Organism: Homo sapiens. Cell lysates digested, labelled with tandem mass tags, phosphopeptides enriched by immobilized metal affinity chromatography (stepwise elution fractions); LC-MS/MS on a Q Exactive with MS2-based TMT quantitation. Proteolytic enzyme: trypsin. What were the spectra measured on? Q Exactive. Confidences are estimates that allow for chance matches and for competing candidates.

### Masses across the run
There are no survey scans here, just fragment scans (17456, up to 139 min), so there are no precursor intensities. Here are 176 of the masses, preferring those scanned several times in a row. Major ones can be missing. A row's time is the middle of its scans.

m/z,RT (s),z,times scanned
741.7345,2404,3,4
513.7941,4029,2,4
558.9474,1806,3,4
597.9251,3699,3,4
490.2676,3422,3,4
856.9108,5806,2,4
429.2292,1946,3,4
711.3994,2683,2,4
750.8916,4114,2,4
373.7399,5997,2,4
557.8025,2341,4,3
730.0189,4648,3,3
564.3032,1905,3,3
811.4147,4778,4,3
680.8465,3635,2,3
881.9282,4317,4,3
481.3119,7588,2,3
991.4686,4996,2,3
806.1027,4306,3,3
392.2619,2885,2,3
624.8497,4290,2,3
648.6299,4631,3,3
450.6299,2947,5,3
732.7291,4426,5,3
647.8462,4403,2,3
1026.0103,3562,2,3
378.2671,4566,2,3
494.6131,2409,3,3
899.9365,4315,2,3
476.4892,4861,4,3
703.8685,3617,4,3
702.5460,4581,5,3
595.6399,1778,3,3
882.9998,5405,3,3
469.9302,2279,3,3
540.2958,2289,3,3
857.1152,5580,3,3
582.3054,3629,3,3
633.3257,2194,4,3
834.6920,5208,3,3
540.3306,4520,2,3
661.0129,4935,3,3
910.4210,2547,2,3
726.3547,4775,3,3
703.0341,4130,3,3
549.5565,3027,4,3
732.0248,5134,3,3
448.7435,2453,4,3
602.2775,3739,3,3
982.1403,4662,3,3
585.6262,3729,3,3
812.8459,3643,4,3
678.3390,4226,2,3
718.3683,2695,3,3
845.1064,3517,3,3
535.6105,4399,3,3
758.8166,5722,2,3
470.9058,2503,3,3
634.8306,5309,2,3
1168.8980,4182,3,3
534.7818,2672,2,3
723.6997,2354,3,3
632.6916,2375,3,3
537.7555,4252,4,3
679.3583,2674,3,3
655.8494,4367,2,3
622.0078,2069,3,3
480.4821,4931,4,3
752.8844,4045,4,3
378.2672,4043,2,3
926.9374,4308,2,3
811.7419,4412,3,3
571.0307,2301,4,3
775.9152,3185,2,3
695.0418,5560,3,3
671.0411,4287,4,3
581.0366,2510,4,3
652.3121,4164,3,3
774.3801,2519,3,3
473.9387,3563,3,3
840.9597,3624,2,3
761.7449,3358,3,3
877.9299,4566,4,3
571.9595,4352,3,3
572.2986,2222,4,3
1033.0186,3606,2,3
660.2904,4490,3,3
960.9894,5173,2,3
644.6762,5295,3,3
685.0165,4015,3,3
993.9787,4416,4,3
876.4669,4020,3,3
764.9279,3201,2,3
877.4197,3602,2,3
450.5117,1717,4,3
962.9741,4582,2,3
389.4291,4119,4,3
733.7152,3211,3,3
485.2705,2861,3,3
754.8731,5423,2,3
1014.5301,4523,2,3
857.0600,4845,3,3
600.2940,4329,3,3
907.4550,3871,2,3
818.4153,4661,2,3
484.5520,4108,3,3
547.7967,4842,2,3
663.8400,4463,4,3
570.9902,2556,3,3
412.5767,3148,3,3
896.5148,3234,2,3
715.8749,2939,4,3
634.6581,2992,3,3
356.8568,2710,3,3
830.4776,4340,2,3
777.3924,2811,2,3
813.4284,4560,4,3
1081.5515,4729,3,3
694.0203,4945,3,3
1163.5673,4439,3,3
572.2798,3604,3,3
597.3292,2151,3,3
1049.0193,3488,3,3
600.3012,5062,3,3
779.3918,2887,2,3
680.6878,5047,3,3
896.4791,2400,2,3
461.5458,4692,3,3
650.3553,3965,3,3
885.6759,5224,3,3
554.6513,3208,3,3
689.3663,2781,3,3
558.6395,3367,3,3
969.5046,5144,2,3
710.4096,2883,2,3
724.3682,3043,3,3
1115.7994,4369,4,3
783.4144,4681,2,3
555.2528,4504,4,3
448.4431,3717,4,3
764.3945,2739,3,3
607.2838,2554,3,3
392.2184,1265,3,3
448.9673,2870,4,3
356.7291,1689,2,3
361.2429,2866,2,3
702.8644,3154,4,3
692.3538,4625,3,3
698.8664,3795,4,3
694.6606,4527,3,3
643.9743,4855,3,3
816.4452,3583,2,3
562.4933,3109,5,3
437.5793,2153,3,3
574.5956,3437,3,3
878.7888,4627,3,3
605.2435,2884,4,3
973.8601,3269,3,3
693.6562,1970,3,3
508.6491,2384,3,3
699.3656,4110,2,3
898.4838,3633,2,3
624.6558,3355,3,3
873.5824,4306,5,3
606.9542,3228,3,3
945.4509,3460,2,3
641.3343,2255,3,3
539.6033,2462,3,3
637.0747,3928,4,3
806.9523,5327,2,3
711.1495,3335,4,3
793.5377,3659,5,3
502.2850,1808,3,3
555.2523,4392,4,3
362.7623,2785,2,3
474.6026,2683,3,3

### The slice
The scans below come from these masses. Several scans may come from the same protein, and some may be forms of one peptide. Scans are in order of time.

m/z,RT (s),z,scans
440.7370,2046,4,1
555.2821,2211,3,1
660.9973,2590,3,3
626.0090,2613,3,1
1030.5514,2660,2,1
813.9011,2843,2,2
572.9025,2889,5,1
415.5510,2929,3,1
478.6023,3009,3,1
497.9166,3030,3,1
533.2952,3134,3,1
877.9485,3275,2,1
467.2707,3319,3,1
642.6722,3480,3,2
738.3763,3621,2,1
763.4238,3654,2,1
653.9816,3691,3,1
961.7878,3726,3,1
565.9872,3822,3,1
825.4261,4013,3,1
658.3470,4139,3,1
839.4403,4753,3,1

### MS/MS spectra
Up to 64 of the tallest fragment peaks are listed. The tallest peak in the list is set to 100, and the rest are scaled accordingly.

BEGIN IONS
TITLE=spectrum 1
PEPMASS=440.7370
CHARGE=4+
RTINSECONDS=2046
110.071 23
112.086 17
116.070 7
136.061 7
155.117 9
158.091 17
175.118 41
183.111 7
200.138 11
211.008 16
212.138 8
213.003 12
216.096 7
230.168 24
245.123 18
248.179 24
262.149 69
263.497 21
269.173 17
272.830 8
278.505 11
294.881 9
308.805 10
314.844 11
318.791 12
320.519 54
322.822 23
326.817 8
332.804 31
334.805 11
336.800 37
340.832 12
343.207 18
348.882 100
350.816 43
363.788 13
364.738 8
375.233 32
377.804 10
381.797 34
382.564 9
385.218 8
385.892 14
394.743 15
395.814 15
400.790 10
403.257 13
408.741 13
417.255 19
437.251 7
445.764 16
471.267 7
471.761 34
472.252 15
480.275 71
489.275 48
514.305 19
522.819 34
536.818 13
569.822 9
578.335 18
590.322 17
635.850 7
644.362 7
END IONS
Rank 1: [TMT6plex]-RRPGHGS[Phospho]LTNISR [99%]
Source protein: SLIT-ROBO Rho GTPase-activating protein 1 (SRGAP1, Q7Z6B7)
Fragment assignments: y1 at 175.118 | y2 at 262.149 | y3 at 375.233 | y4 at 489.275 | y5 at 590.322 | b5++ at 417.255 | b5+++ at 278.505 | b6++ at 445.764 | y1-NH3 at 158.091 | y2-NH3 at 245.123 | y4-H2O at 471.267 | y4-NH3 at 472.252 | b5-NH3++ at 408.741 | b6-NH3++ at 437.251 | b7-H3PO4++ at 480.275 | b8-H3PO4++ at 536.818 | b10-H3PO4++ at 644.362 | imm H at 110.071 | imm R-NH3 at 112.086 | tag ion at 230.168

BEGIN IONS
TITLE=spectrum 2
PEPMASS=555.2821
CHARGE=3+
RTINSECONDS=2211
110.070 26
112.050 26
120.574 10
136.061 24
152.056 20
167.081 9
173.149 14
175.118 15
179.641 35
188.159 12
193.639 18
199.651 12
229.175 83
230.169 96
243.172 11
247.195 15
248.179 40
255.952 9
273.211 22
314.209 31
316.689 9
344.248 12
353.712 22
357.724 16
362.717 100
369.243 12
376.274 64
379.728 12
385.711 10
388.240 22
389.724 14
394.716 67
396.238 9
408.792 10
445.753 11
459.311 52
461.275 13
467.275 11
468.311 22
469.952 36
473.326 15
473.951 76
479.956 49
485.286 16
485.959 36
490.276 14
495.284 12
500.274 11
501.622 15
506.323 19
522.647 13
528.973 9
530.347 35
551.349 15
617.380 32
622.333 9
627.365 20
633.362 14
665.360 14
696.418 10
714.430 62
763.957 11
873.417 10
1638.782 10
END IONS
Rank 1: [TMT6plex]-RVM[Oxidation]SS[Phospho]PSAM[Oxidation]K[TMT6plex] [75%]; or [TMT6plex]-RVM[Oxidation]S[Phospho]SPSAM[Oxidation]K[TMT6plex] [15%]
The doubt is over which residue is modified.
Source protein: BRCA1-associated RING domain protein 1 (BARD1, Q99728)
Fragment assignments for the leading candidate: y1 at 376.274 | b1++ at 193.639 | b2++ at 243.172 | b3++ at 316.689 | y2-CH4SO at 459.311 | y3-CH4SO at 530.347 | y4-CH4SO at 617.380 | y5-CH4SO at 714.430 | b2-NH3 at 468.311 | b5-H3PO4++ at 394.716 | tag ion at 230.169

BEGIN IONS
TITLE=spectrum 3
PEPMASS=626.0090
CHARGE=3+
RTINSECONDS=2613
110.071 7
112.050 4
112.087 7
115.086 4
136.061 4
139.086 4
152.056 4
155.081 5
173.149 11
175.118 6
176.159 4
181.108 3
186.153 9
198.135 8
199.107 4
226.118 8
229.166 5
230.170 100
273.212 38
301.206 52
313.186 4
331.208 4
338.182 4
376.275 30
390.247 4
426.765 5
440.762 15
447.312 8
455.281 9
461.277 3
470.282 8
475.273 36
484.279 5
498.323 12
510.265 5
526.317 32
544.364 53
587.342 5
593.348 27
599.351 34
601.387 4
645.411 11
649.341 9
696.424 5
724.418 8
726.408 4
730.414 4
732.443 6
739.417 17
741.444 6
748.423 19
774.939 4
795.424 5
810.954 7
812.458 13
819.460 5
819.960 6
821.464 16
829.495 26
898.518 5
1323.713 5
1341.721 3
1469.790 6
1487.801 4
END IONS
Rank 1: [TMT6plex]-APGAPTRS[Phospho]PSTPAK[TMT6plex] [99%]
Source protein: Myb-binding protein 1A (MYBBP1A, Q9BQG0)
Fragment assignments: y1 at 376.275 | y2 at 447.312 | y3 at 544.364 | y4 at 645.411 | y5 at 732.443 | y6 at 829.495 | b1 at 301.206 | b3 at 455.281 | b4 at 526.317 | b6 at 724.418 | b7++ at 440.762 | y7-H3PO4 at 898.518 | y13-H3PO4++ at 739.417 | b8-H3PO4++ at 475.273 | a1 at 273.212 | a4 at 498.323 | a6 at 696.424 | precursor-H3PO4+++ at 593.348 | int PG at 155.081 | int PT at 199.107 | int PGA at 226.118 | imm R-NH3 at 112.087 | tag ion at 230.170

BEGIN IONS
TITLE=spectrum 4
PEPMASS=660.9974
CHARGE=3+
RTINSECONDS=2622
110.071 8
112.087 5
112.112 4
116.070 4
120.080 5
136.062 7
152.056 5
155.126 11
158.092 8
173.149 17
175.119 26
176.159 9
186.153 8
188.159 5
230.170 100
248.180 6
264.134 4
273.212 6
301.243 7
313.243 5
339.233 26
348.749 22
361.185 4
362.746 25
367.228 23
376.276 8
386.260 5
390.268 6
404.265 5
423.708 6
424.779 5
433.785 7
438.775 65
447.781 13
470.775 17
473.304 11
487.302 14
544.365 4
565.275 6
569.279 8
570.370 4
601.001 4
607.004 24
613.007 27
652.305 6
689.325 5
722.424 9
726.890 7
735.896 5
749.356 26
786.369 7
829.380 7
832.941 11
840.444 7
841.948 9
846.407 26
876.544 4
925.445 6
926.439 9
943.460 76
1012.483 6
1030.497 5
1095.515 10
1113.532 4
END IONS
Rank 1: [TMT6plex]-HK[TMT6plex]M[Oxidation]S[Phospho]PPPSGFGER [99%]
Source protein: Isoform 2 of Ribonucleoprotein PTB-binding 1 (RAVER1, Q8IY67-2)
Fragment assignments: y1 at 175.119 | y3 at 361.185 | y5 at 565.275 | y6 at 652.305 | y7 at 749.356 | y8 at 846.407 | y8++ at 423.708 | y9 at 943.460 | b1 at 367.228 | b2++ at 362.746 | y1-NH3 at 158.092 | y8-NH3 at 829.380 | y9-H2O at 925.445 | y9-NH3 at 926.439 | y10-H3PO4 at 1012.483 | b4-H3PO4++ at 470.775 | a1 at 339.233 | imm H at 110.071 | imm R-NH3 at 112.087 | imm F at 120.080 | tag ion at 230.170

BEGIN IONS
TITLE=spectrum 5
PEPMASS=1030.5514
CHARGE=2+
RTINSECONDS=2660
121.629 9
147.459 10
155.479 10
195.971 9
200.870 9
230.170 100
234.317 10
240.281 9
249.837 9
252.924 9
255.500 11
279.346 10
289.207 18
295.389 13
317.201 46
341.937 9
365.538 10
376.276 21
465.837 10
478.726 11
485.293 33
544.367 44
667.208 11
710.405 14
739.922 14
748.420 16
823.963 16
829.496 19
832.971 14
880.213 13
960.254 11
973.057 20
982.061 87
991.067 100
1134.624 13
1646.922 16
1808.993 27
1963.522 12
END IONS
Compared with scan 3, the neutral mass is about 184.08 Da heavier. Shared peaks include scan 3's y1, y3 and y6. Shifted by that mass: that scan's b1 to 485.293 (b3 here), b4 to 710.405 (b6 here).
Rank 1: [TMT6plex]-SPAPGAPTRS[Phospho]PSTPAK[TMT6plex] [75%]; or [TMT6plex]-SPAPGAPT[Phospho]RSPSTPAK[TMT6plex] [10%]; or something else [15%]
The doubt is over which residue is modified.
Source protein: Myb-binding protein 1A (MYBBP1A, Q9BQG0)
Fragment assignments for the leading candidate: y1 at 376.276 | y3 at 544.367 | y6 at 829.496 | b1 at 317.201 | b3 at 485.293 | b6 at 710.405 | a1 at 289.207 | tag ion at 230.170

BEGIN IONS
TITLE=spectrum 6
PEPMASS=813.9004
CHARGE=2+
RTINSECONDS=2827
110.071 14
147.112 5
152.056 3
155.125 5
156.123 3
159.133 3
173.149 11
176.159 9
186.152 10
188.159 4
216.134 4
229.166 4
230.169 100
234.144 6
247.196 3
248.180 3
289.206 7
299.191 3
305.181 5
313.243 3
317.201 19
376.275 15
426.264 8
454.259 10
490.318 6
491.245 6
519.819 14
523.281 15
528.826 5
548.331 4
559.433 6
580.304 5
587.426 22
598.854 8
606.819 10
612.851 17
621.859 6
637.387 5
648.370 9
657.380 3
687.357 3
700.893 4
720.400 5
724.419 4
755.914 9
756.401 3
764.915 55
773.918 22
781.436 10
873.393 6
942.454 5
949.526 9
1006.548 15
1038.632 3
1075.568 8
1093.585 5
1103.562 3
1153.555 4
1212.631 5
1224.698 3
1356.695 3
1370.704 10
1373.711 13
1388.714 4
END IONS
Rank 1: [TMT6plex]-SHS[Phospho]GPAGSFNK[TMT6plex] [90%]
Source protein: ERBB receptor feedback inhibitor 1 (ERRFI1, Q9UJM3)
Fragment assignments: y1 at 376.275 | y2 at 490.318 | y3 at 637.387 | y4 at 724.419 | y5 at 781.436 | y7 at 949.526 | y8 at 1006.548 | b1 at 317.201 | b2 at 454.259 | y9-H3PO4 at 1075.568 | y10-H3PO4 at 1212.631 | y10-H3PO4++ at 606.819 | b3-H3PO4 at 523.281 | b4-H3PO4 at 580.304 | b10-H3PO4 at 1153.555 | a1 at 289.206 | a2 at 426.264 | precursor-H3PO4++ at 764.915 | imm H at 110.071 | tag ion at 230.169

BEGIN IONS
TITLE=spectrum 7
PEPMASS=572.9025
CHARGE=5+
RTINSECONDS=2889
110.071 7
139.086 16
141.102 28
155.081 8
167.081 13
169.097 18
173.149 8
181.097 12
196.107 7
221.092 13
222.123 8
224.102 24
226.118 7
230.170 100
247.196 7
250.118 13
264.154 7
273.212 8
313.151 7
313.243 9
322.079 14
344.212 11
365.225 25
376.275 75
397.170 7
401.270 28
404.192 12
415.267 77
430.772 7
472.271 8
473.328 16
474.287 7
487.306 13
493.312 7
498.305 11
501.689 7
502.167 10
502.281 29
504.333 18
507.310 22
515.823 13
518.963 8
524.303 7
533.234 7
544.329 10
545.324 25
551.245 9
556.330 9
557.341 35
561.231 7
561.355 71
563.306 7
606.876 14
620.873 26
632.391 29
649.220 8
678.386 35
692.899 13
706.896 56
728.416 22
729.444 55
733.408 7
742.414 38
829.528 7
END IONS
Rank 1: [TMT6plex]-NQK[TMT6plex]PSQVN[Deamidated]GAPGS[Phospho]PTEPAGQK[TMT6plex] [90%]
Source protein: Myb-binding protein 1A (MYBBP1A, Q9BQG0)
Fragment assignments: y1 at 376.275 | y2 at 504.333 | y3 at 561.355 | y4 at 632.391 | y5 at 729.444 | y5++ at 365.225 | b1 at 344.212 | b2 at 472.271 | b3 at 829.528 | b3++ at 415.267 | b5++ at 507.310 | b7++ at 620.873 | b8++ at 678.386 | b9++ at 706.896 | b10++ at 742.414 | y2-NH3 at 487.306 | y3-NH3 at 544.329 | y9-H3PO4++ at 563.306 | b5-H2O++ at 498.305 | b10-H2O++ at 733.408 | int AP-CO at 141.102 | int PG at 155.081 | int AP at 169.097 | int GAP at 226.118 | int PSQ at 313.151 | int PGS[Phospho] at 322.079 | int PGS[Phospho]PTE at 649.220 | tag ion at 230.170

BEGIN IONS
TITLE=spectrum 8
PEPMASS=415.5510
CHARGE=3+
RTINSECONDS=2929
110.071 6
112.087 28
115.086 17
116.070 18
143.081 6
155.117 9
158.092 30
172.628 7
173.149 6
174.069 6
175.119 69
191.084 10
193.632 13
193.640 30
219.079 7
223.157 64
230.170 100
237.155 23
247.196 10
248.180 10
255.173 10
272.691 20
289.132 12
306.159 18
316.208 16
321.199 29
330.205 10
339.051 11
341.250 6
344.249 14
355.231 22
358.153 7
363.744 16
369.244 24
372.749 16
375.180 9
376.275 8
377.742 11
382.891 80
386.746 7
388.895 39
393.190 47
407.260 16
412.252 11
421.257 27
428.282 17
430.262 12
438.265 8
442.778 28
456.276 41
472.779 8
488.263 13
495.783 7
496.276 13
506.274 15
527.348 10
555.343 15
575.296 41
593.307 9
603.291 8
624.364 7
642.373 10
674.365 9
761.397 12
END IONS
Rank 1: [TMT6plex]-RSVS[Phospho]LSMR [90%]; or [TMT6plex]-RSVSLS[Phospho]MR [5%]
The doubt is over which residue is modified.
Source protein: BCL2/adenovirus E1B 19 kDa protein-interacting protein 3-like (BNIP3L, O60238)
Fragment assignments for the leading candidate: y1 at 175.119 | y2 at 306.159 | y3 at 393.190 | y4 at 506.274 | b1++ at 193.640 | b2++ at 237.155 | y1-NH3 at 158.092 | y2-NH3 at 289.132 | y3-H2O at 375.180 | y4-H2O at 488.263 | y5-H3PO4 at 575.296 | y6-H3PO4 at 674.365 | y7-H3PO4 at 761.397 | b2-NH3 at 456.276 | b3-NH3 at 555.343 | b4-H3PO4++ at 321.199 | b5-H3PO4++ at 377.742 | b6-H3PO4++ at 421.257 | precursor-H3PO4+++ at 382.891 | int SM-CO at 191.084 | int SM at 219.079 | imm R-NH3 at 112.087 | tag ion at 230.170

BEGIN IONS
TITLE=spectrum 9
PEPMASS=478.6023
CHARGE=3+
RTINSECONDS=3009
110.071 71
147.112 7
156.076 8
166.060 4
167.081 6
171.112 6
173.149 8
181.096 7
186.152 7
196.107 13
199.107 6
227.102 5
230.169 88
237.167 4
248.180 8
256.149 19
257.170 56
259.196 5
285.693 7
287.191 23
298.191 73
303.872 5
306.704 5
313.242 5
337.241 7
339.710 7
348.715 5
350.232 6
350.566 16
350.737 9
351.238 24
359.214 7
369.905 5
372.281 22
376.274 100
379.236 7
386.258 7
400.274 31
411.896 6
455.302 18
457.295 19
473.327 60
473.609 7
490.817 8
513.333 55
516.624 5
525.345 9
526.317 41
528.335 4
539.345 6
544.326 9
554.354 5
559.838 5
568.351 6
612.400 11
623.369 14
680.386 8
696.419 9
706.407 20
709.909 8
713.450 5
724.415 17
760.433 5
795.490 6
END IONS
Rank 1: [TMT6plex]-GLGS[Phospho]PTVHK[TMT6plex] [98%]
Source protein: Fibroblast growth factor receptor 3 (FGFR3, P22607)
Fragment assignments: y1 at 376.274 | y2 at 513.333 | y2++ at 257.170 | y3 at 612.400 | y3++ at 306.704 | y4 at 713.450 | b1 at 287.191 | b2 at 400.274 | b3 at 457.295 | y3-NH3++ at 298.191 | y4-NH3 at 696.419 | y4-NH3++ at 348.715 | b4-H3PO4 at 526.317 | b5-H3PO4 at 623.369 | b6-H3PO4 at 724.415 | a1 at 259.196 | a2 at 372.281 | int LG at 171.112 | int PT-H2O at 181.096 | int PT at 199.107 | imm H at 110.071 | tag ion at 230.169

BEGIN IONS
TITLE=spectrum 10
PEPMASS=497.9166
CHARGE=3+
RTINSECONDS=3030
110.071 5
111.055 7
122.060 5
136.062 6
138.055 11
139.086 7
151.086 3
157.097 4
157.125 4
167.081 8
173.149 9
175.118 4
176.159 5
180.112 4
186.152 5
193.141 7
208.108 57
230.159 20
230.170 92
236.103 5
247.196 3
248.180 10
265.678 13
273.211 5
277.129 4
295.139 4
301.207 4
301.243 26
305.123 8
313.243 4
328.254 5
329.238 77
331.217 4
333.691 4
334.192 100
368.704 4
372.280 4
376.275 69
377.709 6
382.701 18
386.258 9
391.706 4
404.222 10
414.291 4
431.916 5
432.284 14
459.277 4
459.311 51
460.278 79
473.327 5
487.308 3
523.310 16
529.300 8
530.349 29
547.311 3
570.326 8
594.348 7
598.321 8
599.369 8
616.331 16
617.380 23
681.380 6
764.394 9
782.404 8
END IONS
Rank 1: [TMT6plex]-VMSS[Phospho]PSAM[Oxidation]K[TMT6plex] [95%]
Source protein: BRCA1-associated RING domain protein 1 (BARD1, Q99728)
Fragment assignments: y1 at 376.275 | y2 at 523.310 | y3 at 594.348 | y4 at 681.380 | b1 at 329.238 | b2 at 460.278 | b3 at 547.311 | y2-CH4SO at 459.311 | y3-CH4SO at 530.349 | y4-CH4SO at 617.380 | b3-H2O at 529.300 | b4-H3PO4 at 616.331 | a1 at 301.243 | a2 at 432.284 | tag ion at 230.170

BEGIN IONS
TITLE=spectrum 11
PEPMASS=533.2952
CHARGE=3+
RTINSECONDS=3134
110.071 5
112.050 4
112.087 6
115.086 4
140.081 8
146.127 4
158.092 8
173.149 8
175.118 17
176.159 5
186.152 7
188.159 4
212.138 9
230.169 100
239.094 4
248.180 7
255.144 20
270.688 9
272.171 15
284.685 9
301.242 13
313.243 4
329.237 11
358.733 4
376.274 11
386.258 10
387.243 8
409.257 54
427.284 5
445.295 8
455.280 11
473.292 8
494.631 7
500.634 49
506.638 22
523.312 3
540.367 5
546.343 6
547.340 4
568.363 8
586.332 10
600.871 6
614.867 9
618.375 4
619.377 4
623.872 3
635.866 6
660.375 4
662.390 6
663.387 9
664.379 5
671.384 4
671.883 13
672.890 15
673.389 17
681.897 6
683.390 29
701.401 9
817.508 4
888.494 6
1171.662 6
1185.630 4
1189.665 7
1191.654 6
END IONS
Rank 1: [TMT6plex]-VGS[Phospho]LDTSK[TMT6plex]PR [99%]
Source protein: Proton-associated sugar transporter A (SLC45A1, Q9Y2W3)
Fragment assignments: y1 at 175.118 | y2 at 272.171 | y4++ at 358.733 | y5 at 817.508 | y5++ at 409.257 | y7++ at 523.312 | b1 at 329.237 | b2 at 386.258 | y1-NH3 at 158.092 | y2-NH3 at 255.144 | y9-H3PO4 at 1171.662 | y9-H3PO4++ at 586.332 | b3-H3PO4 at 455.280 | b4-H3PO4 at 568.363 | b5-H3PO4 at 683.390 | b8-H3PO4++ at 614.867 | b9-H3PO4++ at 663.387 | a1 at 301.242 | precursor-H3PO4+++ at 500.634 | int SK[TMT6plex]-H2O at 427.284 | int SK[TMT6plex] at 445.295 | int TSK[TMT6plex] at 546.343 | imm R-NH3 at 112.087 | tag ion at 230.169

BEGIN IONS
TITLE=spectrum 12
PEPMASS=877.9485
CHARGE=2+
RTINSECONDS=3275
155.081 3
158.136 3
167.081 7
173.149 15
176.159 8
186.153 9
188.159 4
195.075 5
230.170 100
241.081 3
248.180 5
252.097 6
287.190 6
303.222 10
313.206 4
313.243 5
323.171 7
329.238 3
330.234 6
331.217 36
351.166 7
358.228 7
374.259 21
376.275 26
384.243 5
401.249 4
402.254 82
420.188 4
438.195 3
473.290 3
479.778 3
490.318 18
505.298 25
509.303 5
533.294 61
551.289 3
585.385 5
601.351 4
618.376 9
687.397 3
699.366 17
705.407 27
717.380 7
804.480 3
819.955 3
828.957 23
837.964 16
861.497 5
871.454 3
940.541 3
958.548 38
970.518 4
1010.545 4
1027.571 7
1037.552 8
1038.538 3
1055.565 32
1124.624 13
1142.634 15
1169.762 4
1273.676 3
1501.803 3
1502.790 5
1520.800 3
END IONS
Rank 1: [TMT6plex]-TAMPS[Phospho]PGVSQNK[TMT6plex] [99%]
Source protein: B-cell CLL/lymphoma 9-like protein (BCL9L, Q86UU0)
Fragment assignments: y1 at 376.275 | y2 at 490.318 | y3 at 618.376 | y4 at 705.407 | y5 at 804.480 | y6 at 861.497 | y7 at 958.548 | y7++ at 479.778 | b1 at 331.217 | b2 at 402.254 | b3 at 533.294 | y2-NH3 at 473.290 | y3-NH3 at 601.351 | y4-H2O at 687.397 | y7-H2O at 940.541 | y8-H3PO4 at 1027.571 | y9-H3PO4 at 1124.624 | b2-H2O at 384.243 | b5-H3PO4 at 699.366 | a1 at 303.222 | a2 at 374.259 | a3 at 505.298 | precursor-H3PO4++ at 828.957 | int PG at 155.081 | tag ion at 230.170

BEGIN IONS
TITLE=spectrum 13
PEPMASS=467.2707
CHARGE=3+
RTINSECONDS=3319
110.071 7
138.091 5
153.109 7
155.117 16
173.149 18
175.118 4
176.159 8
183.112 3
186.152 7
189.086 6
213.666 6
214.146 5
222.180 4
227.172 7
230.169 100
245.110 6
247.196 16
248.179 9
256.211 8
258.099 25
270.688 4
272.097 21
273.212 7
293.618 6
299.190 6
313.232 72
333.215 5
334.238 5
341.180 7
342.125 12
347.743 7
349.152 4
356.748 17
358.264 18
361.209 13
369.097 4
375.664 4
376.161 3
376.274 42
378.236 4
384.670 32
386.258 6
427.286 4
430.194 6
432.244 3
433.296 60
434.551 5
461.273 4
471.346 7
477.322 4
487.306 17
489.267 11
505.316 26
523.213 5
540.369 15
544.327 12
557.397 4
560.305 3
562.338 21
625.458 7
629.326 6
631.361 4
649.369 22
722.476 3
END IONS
Rank 1: no confident match

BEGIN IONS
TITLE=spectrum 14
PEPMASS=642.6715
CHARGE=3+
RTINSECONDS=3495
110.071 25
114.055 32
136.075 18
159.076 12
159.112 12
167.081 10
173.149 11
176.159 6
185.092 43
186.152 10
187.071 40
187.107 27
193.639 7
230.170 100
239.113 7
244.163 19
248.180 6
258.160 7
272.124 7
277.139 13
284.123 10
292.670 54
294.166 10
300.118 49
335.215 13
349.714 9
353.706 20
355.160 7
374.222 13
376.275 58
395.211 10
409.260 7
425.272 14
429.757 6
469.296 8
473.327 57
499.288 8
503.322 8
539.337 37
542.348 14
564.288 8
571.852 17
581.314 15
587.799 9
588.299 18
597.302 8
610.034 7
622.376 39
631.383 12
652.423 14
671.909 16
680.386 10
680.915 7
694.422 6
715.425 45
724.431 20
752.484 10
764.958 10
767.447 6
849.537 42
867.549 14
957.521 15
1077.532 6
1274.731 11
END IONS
Rank 1: [Acetyl]-AADVSVTHRPPLS[Phospho]PK[TMT6plex] [99%]
Source protein: Isoform 2 of Ribonucleoprotein PTB-binding 1 (RAVER1, Q8IY67-2) (or a close relative)
Fragment assignments: y1 at 376.275 | y2 at 473.327 | y13+++ at 581.314 | b1 at 114.055 | b2 at 185.092 | b3 at 300.118 | y3-H3PO4 at 542.348 | y5-H3PO4 at 752.484 | y6-H3PO4 at 849.537 | y6-H3PO4++ at 425.272 | y7-H3PO4++ at 503.322 | y8-H3PO4++ at 571.852 | y9-H3PO4++ at 622.376 | y10-H3PO4++ at 671.909 | y11-H3PO4++ at 715.425 | y12-H3PO4++ at 764.958 | b2-H2O at 167.081 | a3 at 272.124 | int AD-CO at 159.076 | int VS-CO at 159.112 | int AD at 187.071 | int VS at 187.107 | int TH at 239.113 | int HR at 294.166 | int THR at 395.211 | imm H at 110.071 | tag ion at 230.170

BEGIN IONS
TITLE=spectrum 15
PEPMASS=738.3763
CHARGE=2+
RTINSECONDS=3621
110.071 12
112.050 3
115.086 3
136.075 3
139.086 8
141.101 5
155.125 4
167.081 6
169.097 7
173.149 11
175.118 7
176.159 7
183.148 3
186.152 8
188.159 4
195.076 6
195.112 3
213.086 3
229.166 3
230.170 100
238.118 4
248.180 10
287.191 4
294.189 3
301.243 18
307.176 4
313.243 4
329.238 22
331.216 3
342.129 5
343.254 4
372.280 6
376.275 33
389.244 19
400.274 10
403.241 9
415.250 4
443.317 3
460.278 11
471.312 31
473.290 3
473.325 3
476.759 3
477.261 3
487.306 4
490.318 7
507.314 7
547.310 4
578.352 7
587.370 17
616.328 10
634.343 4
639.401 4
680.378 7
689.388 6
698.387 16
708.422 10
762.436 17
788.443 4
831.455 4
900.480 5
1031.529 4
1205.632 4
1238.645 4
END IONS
Against scan 10, this peptide measures about 15.99 Da lighter. The peaks in common include scan 10's b1, b2, b3 and y1. Moved by the same mass: scan 10's y2 to 507.314, y3 to 578.352.
Rank 1: [TMT6plex]-VMSS[Phospho]PSAMK[TMT6plex] [98%]
Source protein: BRCA1-associated RING domain protein 1 (BARD1, Q99728)
Fragment assignments: y1 at 376.275 | y2 at 507.314 | y3 at 578.352 | y5 at 762.436 | b1 at 329.238 | b2 at 460.278 | b3 at 547.310 | y6-H3PO4 at 831.455 | b4-H3PO4 at 616.328 | a1 at 301.243 | precursor-H3PO4++ at 689.388 | tag ion at 230.170

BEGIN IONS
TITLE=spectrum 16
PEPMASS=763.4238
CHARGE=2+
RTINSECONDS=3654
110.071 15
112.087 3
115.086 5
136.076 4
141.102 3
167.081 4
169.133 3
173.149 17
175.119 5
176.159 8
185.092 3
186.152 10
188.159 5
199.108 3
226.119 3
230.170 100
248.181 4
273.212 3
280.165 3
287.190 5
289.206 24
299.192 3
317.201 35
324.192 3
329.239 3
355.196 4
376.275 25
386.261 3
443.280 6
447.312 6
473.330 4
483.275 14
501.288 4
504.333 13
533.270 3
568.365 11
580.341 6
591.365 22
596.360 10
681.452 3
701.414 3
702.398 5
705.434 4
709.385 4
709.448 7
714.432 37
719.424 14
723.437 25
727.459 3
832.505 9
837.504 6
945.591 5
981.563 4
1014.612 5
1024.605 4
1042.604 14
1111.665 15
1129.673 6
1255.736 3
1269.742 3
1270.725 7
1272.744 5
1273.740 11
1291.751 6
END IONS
Rank 1: [TMT6plex]-SPS[Phospho]LLQSGAK[TMT6plex] [98%]
Source protein: Myb-binding protein 1A (MYBBP1A, Q9BQG0)
Fragment assignments: y1 at 376.275 | y2 at 447.312 | y3 at 504.333 | y4 at 591.365 | y5 at 719.424 | y6 at 832.505 | y7 at 945.591 | b1 at 317.201 | y5-H2O at 701.414 | y5-NH3 at 702.398 | y8-H3PO4 at 1014.612 | y9-H3PO4 at 1111.665 | b3-H3PO4 at 483.275 | b4-H3PO4 at 596.360 | b5-H3PO4 at 709.448 | b6-H3PO4 at 837.504 | b8-H3PO4 at 981.563 | a1 at 289.206 | a2 at 386.261 | precursor-H3PO4++ at 714.432 | tag ion at 230.170

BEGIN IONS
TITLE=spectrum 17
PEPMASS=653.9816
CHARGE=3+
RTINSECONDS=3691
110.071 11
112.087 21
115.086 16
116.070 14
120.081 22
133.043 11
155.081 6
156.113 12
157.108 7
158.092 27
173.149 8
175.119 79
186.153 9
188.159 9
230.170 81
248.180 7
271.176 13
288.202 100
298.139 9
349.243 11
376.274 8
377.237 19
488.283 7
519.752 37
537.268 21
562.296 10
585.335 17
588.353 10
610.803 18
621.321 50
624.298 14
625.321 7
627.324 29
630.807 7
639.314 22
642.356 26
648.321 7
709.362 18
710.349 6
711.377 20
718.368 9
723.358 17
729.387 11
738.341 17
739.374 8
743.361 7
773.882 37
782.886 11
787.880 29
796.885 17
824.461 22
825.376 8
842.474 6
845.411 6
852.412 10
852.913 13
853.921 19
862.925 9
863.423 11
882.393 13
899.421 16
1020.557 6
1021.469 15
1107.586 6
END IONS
Rank 1: [TMT6plex]-FC[Carbamidomethyl]SNSGRLS[Phospho]GPAELR [99%]
Source protein: Melanoma inhibitory activity protein 2 (MIA2, Q96PC5)
Fragment assignments: y1 at 175.119 | y2 at 288.202 | y4 at 488.283 | y5 at 585.335 | y6 at 642.356 | b1 at 377.237 | b2 at 537.268 | b3 at 624.298 | b4 at 738.341 | b5 at 825.376 | b6 at 882.393 | b7++ at 519.752 | y1-H2O at 157.108 | y1-NH3 at 158.092 | y2-NH3 at 271.176 | y7-H3PO4 at 711.377 | y8-H3PO4 at 824.461 | y14-H3PO4++ at 743.361 | b7-NH3 at 1021.469 | b9-H3PO4++ at 610.803 | b10-H3PO4++ at 639.314 | b12-H3PO4++ at 723.358 | b13-H3PO4++ at 787.880 | a1 at 349.243 | a4 at 710.349 | precursor-H3PO4+++ at 621.321 | int GP at 155.081 | int PAE at 298.139 | imm R-NH3 at 112.087 | imm F at 120.081 | imm C(cam) at 133.043 | tag ion at 230.170

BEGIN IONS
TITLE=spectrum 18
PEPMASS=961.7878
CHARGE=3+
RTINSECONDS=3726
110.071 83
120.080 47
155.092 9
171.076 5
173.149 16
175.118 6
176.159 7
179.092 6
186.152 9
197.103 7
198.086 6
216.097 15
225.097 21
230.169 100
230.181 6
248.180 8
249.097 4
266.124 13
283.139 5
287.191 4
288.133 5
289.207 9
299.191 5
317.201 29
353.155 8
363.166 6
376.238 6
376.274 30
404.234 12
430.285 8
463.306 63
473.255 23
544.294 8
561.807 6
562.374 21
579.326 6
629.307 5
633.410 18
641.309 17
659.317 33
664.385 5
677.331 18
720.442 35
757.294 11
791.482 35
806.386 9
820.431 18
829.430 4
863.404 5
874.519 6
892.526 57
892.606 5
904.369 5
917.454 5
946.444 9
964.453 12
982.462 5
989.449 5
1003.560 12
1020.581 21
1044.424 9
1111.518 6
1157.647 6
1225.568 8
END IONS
Rank 1: [TMT6plex]-SSS[Phospho]ADFGTFNTSQSHQTASAVSK[TMT6plex] [95%]
Source protein: Arf-GAP domain and FG repeat-containing protein 1 (AGFG1, P52594)
Fragment assignments: y1 at 376.274 | y2 at 463.306 | y3 at 562.374 | y4 at 633.410 | y5 at 720.442 | y6 at 791.482 | y7 at 892.526 | y8 at 1020.581 | y9 at 1157.647 | y9++ at 579.326 | b1 at 317.201 | b2 at 404.234 | b5 at 757.294 | b6 at 904.369 | y7-H2O at 874.519 | y8-NH3 at 1003.560 | b3-H3PO4 at 473.255 | b4-H3PO4 at 544.294 | b5-H3PO4 at 659.317 | b6-H3PO4 at 806.386 | b7-H3PO4 at 863.404 | b8-H3PO4 at 964.453 | b8-H2O at 1044.424 | b9-H3PO4 at 1111.518 | b10-H3PO4 at 1225.568 | a1 at 289.207 | a2 at 376.238 | int SH-CO at 197.103 | int NT-H2O at 198.086 | int NT at 216.097 | int SH at 225.097 | int HQ at 266.124 | int QSH at 353.155 | int TFN at 363.166 | imm H at 110.071 | imm F at 120.080 | tag ion at 230.169

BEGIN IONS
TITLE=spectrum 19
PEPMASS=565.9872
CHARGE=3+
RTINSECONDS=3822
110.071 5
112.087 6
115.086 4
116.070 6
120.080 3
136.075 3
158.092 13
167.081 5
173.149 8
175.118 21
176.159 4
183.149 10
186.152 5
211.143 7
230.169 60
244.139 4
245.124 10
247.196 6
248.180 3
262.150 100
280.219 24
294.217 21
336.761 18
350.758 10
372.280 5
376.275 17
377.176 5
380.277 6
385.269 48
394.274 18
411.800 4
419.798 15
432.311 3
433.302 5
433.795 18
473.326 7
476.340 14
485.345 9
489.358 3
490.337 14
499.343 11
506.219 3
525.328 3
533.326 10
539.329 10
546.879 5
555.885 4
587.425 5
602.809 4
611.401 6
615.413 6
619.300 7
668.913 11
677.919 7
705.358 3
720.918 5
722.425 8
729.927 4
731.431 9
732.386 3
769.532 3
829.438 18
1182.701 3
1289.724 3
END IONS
Rank 1: [TMT6plex]-K[TMT6plex]LS[Phospho]PIIEDSR [99%]
Source protein: Mitotic checkpoint serine/threonine-protein kinase BUB1 beta (BUB1B, O60566)
Fragment assignments: y1 at 175.118 | y2 at 262.150 | y3 at 377.176 | y4 at 506.219 | y5 at 619.300 | y6 at 732.386 | y7 at 829.438 | b1 at 587.425 | b1++ at 294.217 | b2++ at 350.758 | b5++ at 539.329 | y1-NH3 at 158.092 | y2-H2O at 244.139 | y2-NH3 at 245.124 | b3-H3PO4 at 769.532 | b3-H3PO4++ at 385.269 | b4-H3PO4++ at 433.795 | b5-H3PO4++ at 490.337 | b6-H3PO4++ at 546.879 | b7-H3PO4++ at 611.401 | b8-H3PO4++ at 668.913 | precursor-H3PO4+++ at 533.326 | int PI-CO at 183.149 | int PI at 211.143 | imm R-NH3 at 112.087 | tag ion at 230.169

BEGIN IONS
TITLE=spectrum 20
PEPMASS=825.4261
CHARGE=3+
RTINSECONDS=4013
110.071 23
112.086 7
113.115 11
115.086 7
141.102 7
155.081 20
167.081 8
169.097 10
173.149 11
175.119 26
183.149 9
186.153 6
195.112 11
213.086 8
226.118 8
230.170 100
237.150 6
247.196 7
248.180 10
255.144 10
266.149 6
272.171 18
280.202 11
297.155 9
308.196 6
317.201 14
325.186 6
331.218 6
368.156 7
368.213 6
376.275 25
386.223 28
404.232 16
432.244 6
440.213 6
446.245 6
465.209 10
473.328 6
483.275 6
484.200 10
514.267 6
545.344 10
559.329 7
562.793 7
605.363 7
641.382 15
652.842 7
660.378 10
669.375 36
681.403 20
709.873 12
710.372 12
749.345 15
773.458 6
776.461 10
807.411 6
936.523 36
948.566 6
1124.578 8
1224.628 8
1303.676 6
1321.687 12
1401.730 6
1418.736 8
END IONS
Rank 1: [TMT6plex]-SS[Phospho]PPAPPLPPGSGSPGTPQALPR [95%]
Source protein: SH3 domain-binding protein 1 (SH3BP1, Q9Y3L3)
Fragment assignments: y1 at 175.119 | y2 at 272.171 | y6 at 681.403 | y9 at 936.523 | y13 at 1224.628 | y14 at 1321.687 | y15 at 1418.736 | y15++ at 709.873 | b1 at 317.201 | b2 at 484.200 | b5 at 749.345 | y2-NH3 at 255.144 | y14-H2O at 1303.676 | b2-H3PO4 at 386.223 | b3-H3PO4 at 483.275 | int PPA at 266.149 | int PQA at 297.155 | int PPL at 308.196 | imm R-NH3 at 112.086 | tag ion at 230.170 | y15++ M+1 at 710.372

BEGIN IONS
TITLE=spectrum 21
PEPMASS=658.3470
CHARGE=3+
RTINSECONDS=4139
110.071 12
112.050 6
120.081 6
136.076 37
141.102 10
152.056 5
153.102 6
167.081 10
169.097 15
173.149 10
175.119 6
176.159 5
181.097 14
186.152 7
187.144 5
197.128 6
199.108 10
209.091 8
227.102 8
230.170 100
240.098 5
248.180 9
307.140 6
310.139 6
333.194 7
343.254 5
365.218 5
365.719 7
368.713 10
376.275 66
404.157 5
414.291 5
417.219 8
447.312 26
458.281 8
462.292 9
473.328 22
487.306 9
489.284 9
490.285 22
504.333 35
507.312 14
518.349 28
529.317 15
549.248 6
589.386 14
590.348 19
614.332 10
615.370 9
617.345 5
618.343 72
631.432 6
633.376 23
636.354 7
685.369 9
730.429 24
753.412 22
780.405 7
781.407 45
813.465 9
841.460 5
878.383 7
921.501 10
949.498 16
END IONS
Rank 1: [TMT6plex]-PYQYPALT[Phospho]PEQK[TMT6plex] [99%]
Source protein: Fructose-bisphosphate aldolase A (ALDOA, P04075)
Fragment assignments: y1 at 376.275 | y2 at 504.333 | y3 at 633.376 | y4 at 730.429 | y4++ at 365.719 | b2 at 490.285 | b3 at 618.343 | b4 at 781.407 | b6 at 949.498 | y2-NH3 at 487.306 | y3-H2O at 615.370 | y5-H3PO4 at 813.465 | a2 at 462.292 | a3 at 590.348 | a4 at 753.412 | a6 at 921.501 | int PA-CO at 141.102 | int PA at 169.097 | int PE-CO at 199.108 | int PE-H2O at 209.091 | int PE at 227.102 | imm Y at 136.076 | tag ion at 230.170

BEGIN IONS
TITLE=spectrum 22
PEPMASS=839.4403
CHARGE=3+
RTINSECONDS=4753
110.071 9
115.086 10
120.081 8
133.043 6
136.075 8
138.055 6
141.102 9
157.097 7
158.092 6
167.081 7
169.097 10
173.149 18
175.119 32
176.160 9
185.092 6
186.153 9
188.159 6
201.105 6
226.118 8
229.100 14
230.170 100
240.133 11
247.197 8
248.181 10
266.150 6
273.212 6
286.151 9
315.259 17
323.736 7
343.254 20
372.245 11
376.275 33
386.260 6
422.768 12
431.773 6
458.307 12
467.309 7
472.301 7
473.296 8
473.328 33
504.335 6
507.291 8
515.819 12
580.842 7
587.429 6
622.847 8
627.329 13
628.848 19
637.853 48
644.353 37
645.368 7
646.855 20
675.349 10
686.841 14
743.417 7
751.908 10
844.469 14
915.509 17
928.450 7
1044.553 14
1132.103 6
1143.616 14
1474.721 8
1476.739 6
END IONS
Rank 1: [TMT6plex]-K[TMT6plex]SS[Phospho]TVSEDVEATVPMLQR picked at isotope +1 [65%]; or [TMT6plex]-K[TMT6plex]S[Phospho]STVSEDVEATVPMLQR picked at isotope +1 [30%]
The doubt is over which residue is modified.
Source protein: Volume-regulated anion channel subunit LRRC8A (LRRC8A, Q8IWT6)
Fragment assignments for the leading candidate: y1 at 175.119 | y5 at 644.353 | y6 at 743.417 | y7 at 844.469 | y8 at 915.509 | y9 at 1044.553 | y10 at 1143.616 | y13 at 1474.721 | b1 at 587.429 | b8++ at 686.841 | y1-NH3 at 158.092 | y2-NH3 at 286.151 | y5-NH3 at 627.329 | b3-H3PO4++ at 372.245 | b4-H3PO4++ at 422.768 | b5-H3PO4++ at 472.301 | b6-H3PO4++ at 515.819 | b8-H3PO4++ at 637.853 | b10-H3PO4++ at 751.908 | tag ion at 230.170

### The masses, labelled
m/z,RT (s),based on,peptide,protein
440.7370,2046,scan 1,[TMT6plex]-RRPGHGS[Phospho]LTNISR,SRGAP1
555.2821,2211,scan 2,[TMT6plex]-RVM[Oxidation]SS[Phospho]PSAM[Oxidation]K[TMT6plex] (site uncertain),BARD1
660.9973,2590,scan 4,[TMT6plex]-HK[TMT6plex]M[Oxidation]S[Phospho]PPPSGFGER,RAVER1
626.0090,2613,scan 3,[TMT6plex]-APGAPTRS[Phospho]PSTPAK[TMT6plex],MYBBP1A
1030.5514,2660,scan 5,[TMT6plex]-SPAPGAPTRS[Phospho]PSTPAK[TMT6plex] (site uncertain),MYBBP1A
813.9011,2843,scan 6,[TMT6plex]-SHS[Phospho]GPAGSFNK[TMT6plex],ERRFI1
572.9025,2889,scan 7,[TMT6plex]-NQK[TMT6plex]PSQVN[Deamidated]GAPGS[Phospho]PTEPAGQK[TMT6plex],MYBBP1A
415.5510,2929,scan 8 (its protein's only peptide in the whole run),[TMT6plex]-RSVS[Phospho]LSMR (site uncertain),BNIP3L (rests on one peptide)
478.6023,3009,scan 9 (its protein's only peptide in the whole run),[TMT6plex]-GLGS[Phospho]PTVHK[TMT6plex],FGFR3 (rests on one peptide)
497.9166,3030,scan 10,[TMT6plex]-VMSS[Phospho]PSAM[Oxidation]K[TMT6plex],BARD1
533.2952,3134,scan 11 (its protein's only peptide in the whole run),[TMT6plex]-VGS[Phospho]LDTSK[TMT6plex]PR,SLC45A1 (rests on one peptide)
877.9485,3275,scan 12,[TMT6plex]-TAMPS[Phospho]PGVSQNK[TMT6plex],BCL9L
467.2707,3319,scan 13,unknown,-
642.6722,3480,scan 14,[Acetyl]-AADVSVTHRPPLS[Phospho]PK[TMT6plex],RAVER1 (or a close relative)
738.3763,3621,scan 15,[TMT6plex]-VMSS[Phospho]PSAMK[TMT6plex],BARD1
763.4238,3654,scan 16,[TMT6plex]-SPS[Phospho]LLQSGAK[TMT6plex],MYBBP1A
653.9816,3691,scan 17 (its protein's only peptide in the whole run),[TMT6plex]-FC[Carbamidomethyl]SNSGRLS[Phospho]GPAELR,MIA2 (rests on one peptide)
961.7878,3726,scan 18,[TMT6plex]-SSS[Phospho]ADFGTFNTSQSHQTASAVSK[TMT6plex],AGFG1
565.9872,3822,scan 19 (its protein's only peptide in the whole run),[TMT6plex]-K[TMT6plex]LS[Phospho]PIIEDSR,BUB1B (rests on one peptide)
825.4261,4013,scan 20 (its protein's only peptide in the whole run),[TMT6plex]-SS[Phospho]PPAPPLPPGSGSPGTPQALPR,SH3BP1 (rests on one peptide)
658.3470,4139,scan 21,[TMT6plex]-PYQYPALT[Phospho]PEQK[TMT6plex],ALDOA
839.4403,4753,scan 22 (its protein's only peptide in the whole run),[TMT6plex]-K[TMT6plex]SS[Phospho]TVSEDVEATVPMLQR picked at isotope +1 (site uncertain),LRRC8A (rests on one peptide)

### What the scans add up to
- Scans 2, 10 and 15: 2 peptides of BRCA1-associated RING domain protein 1 (BARD1, Q99728). These scans cover residues 406-415 of its 777 residues.
- Scans 3, 5, 7 and 16: 4 peptides of Myb-binding protein 1A (MYBBP1A, Q9BQG0). These scans cover residues 1232-1247, 1255-1275 and 1308-1317 of its 1328 residues.
- Scans 4 and 14: 2 peptides of Isoform 2 of Ribonucleoprotein PTB-binding 1 (RAVER1, Q8IY67-2). These scans cover residues 2-16 and 614-626 of its 739 residues. 1 of the peptides could also come from a close relative.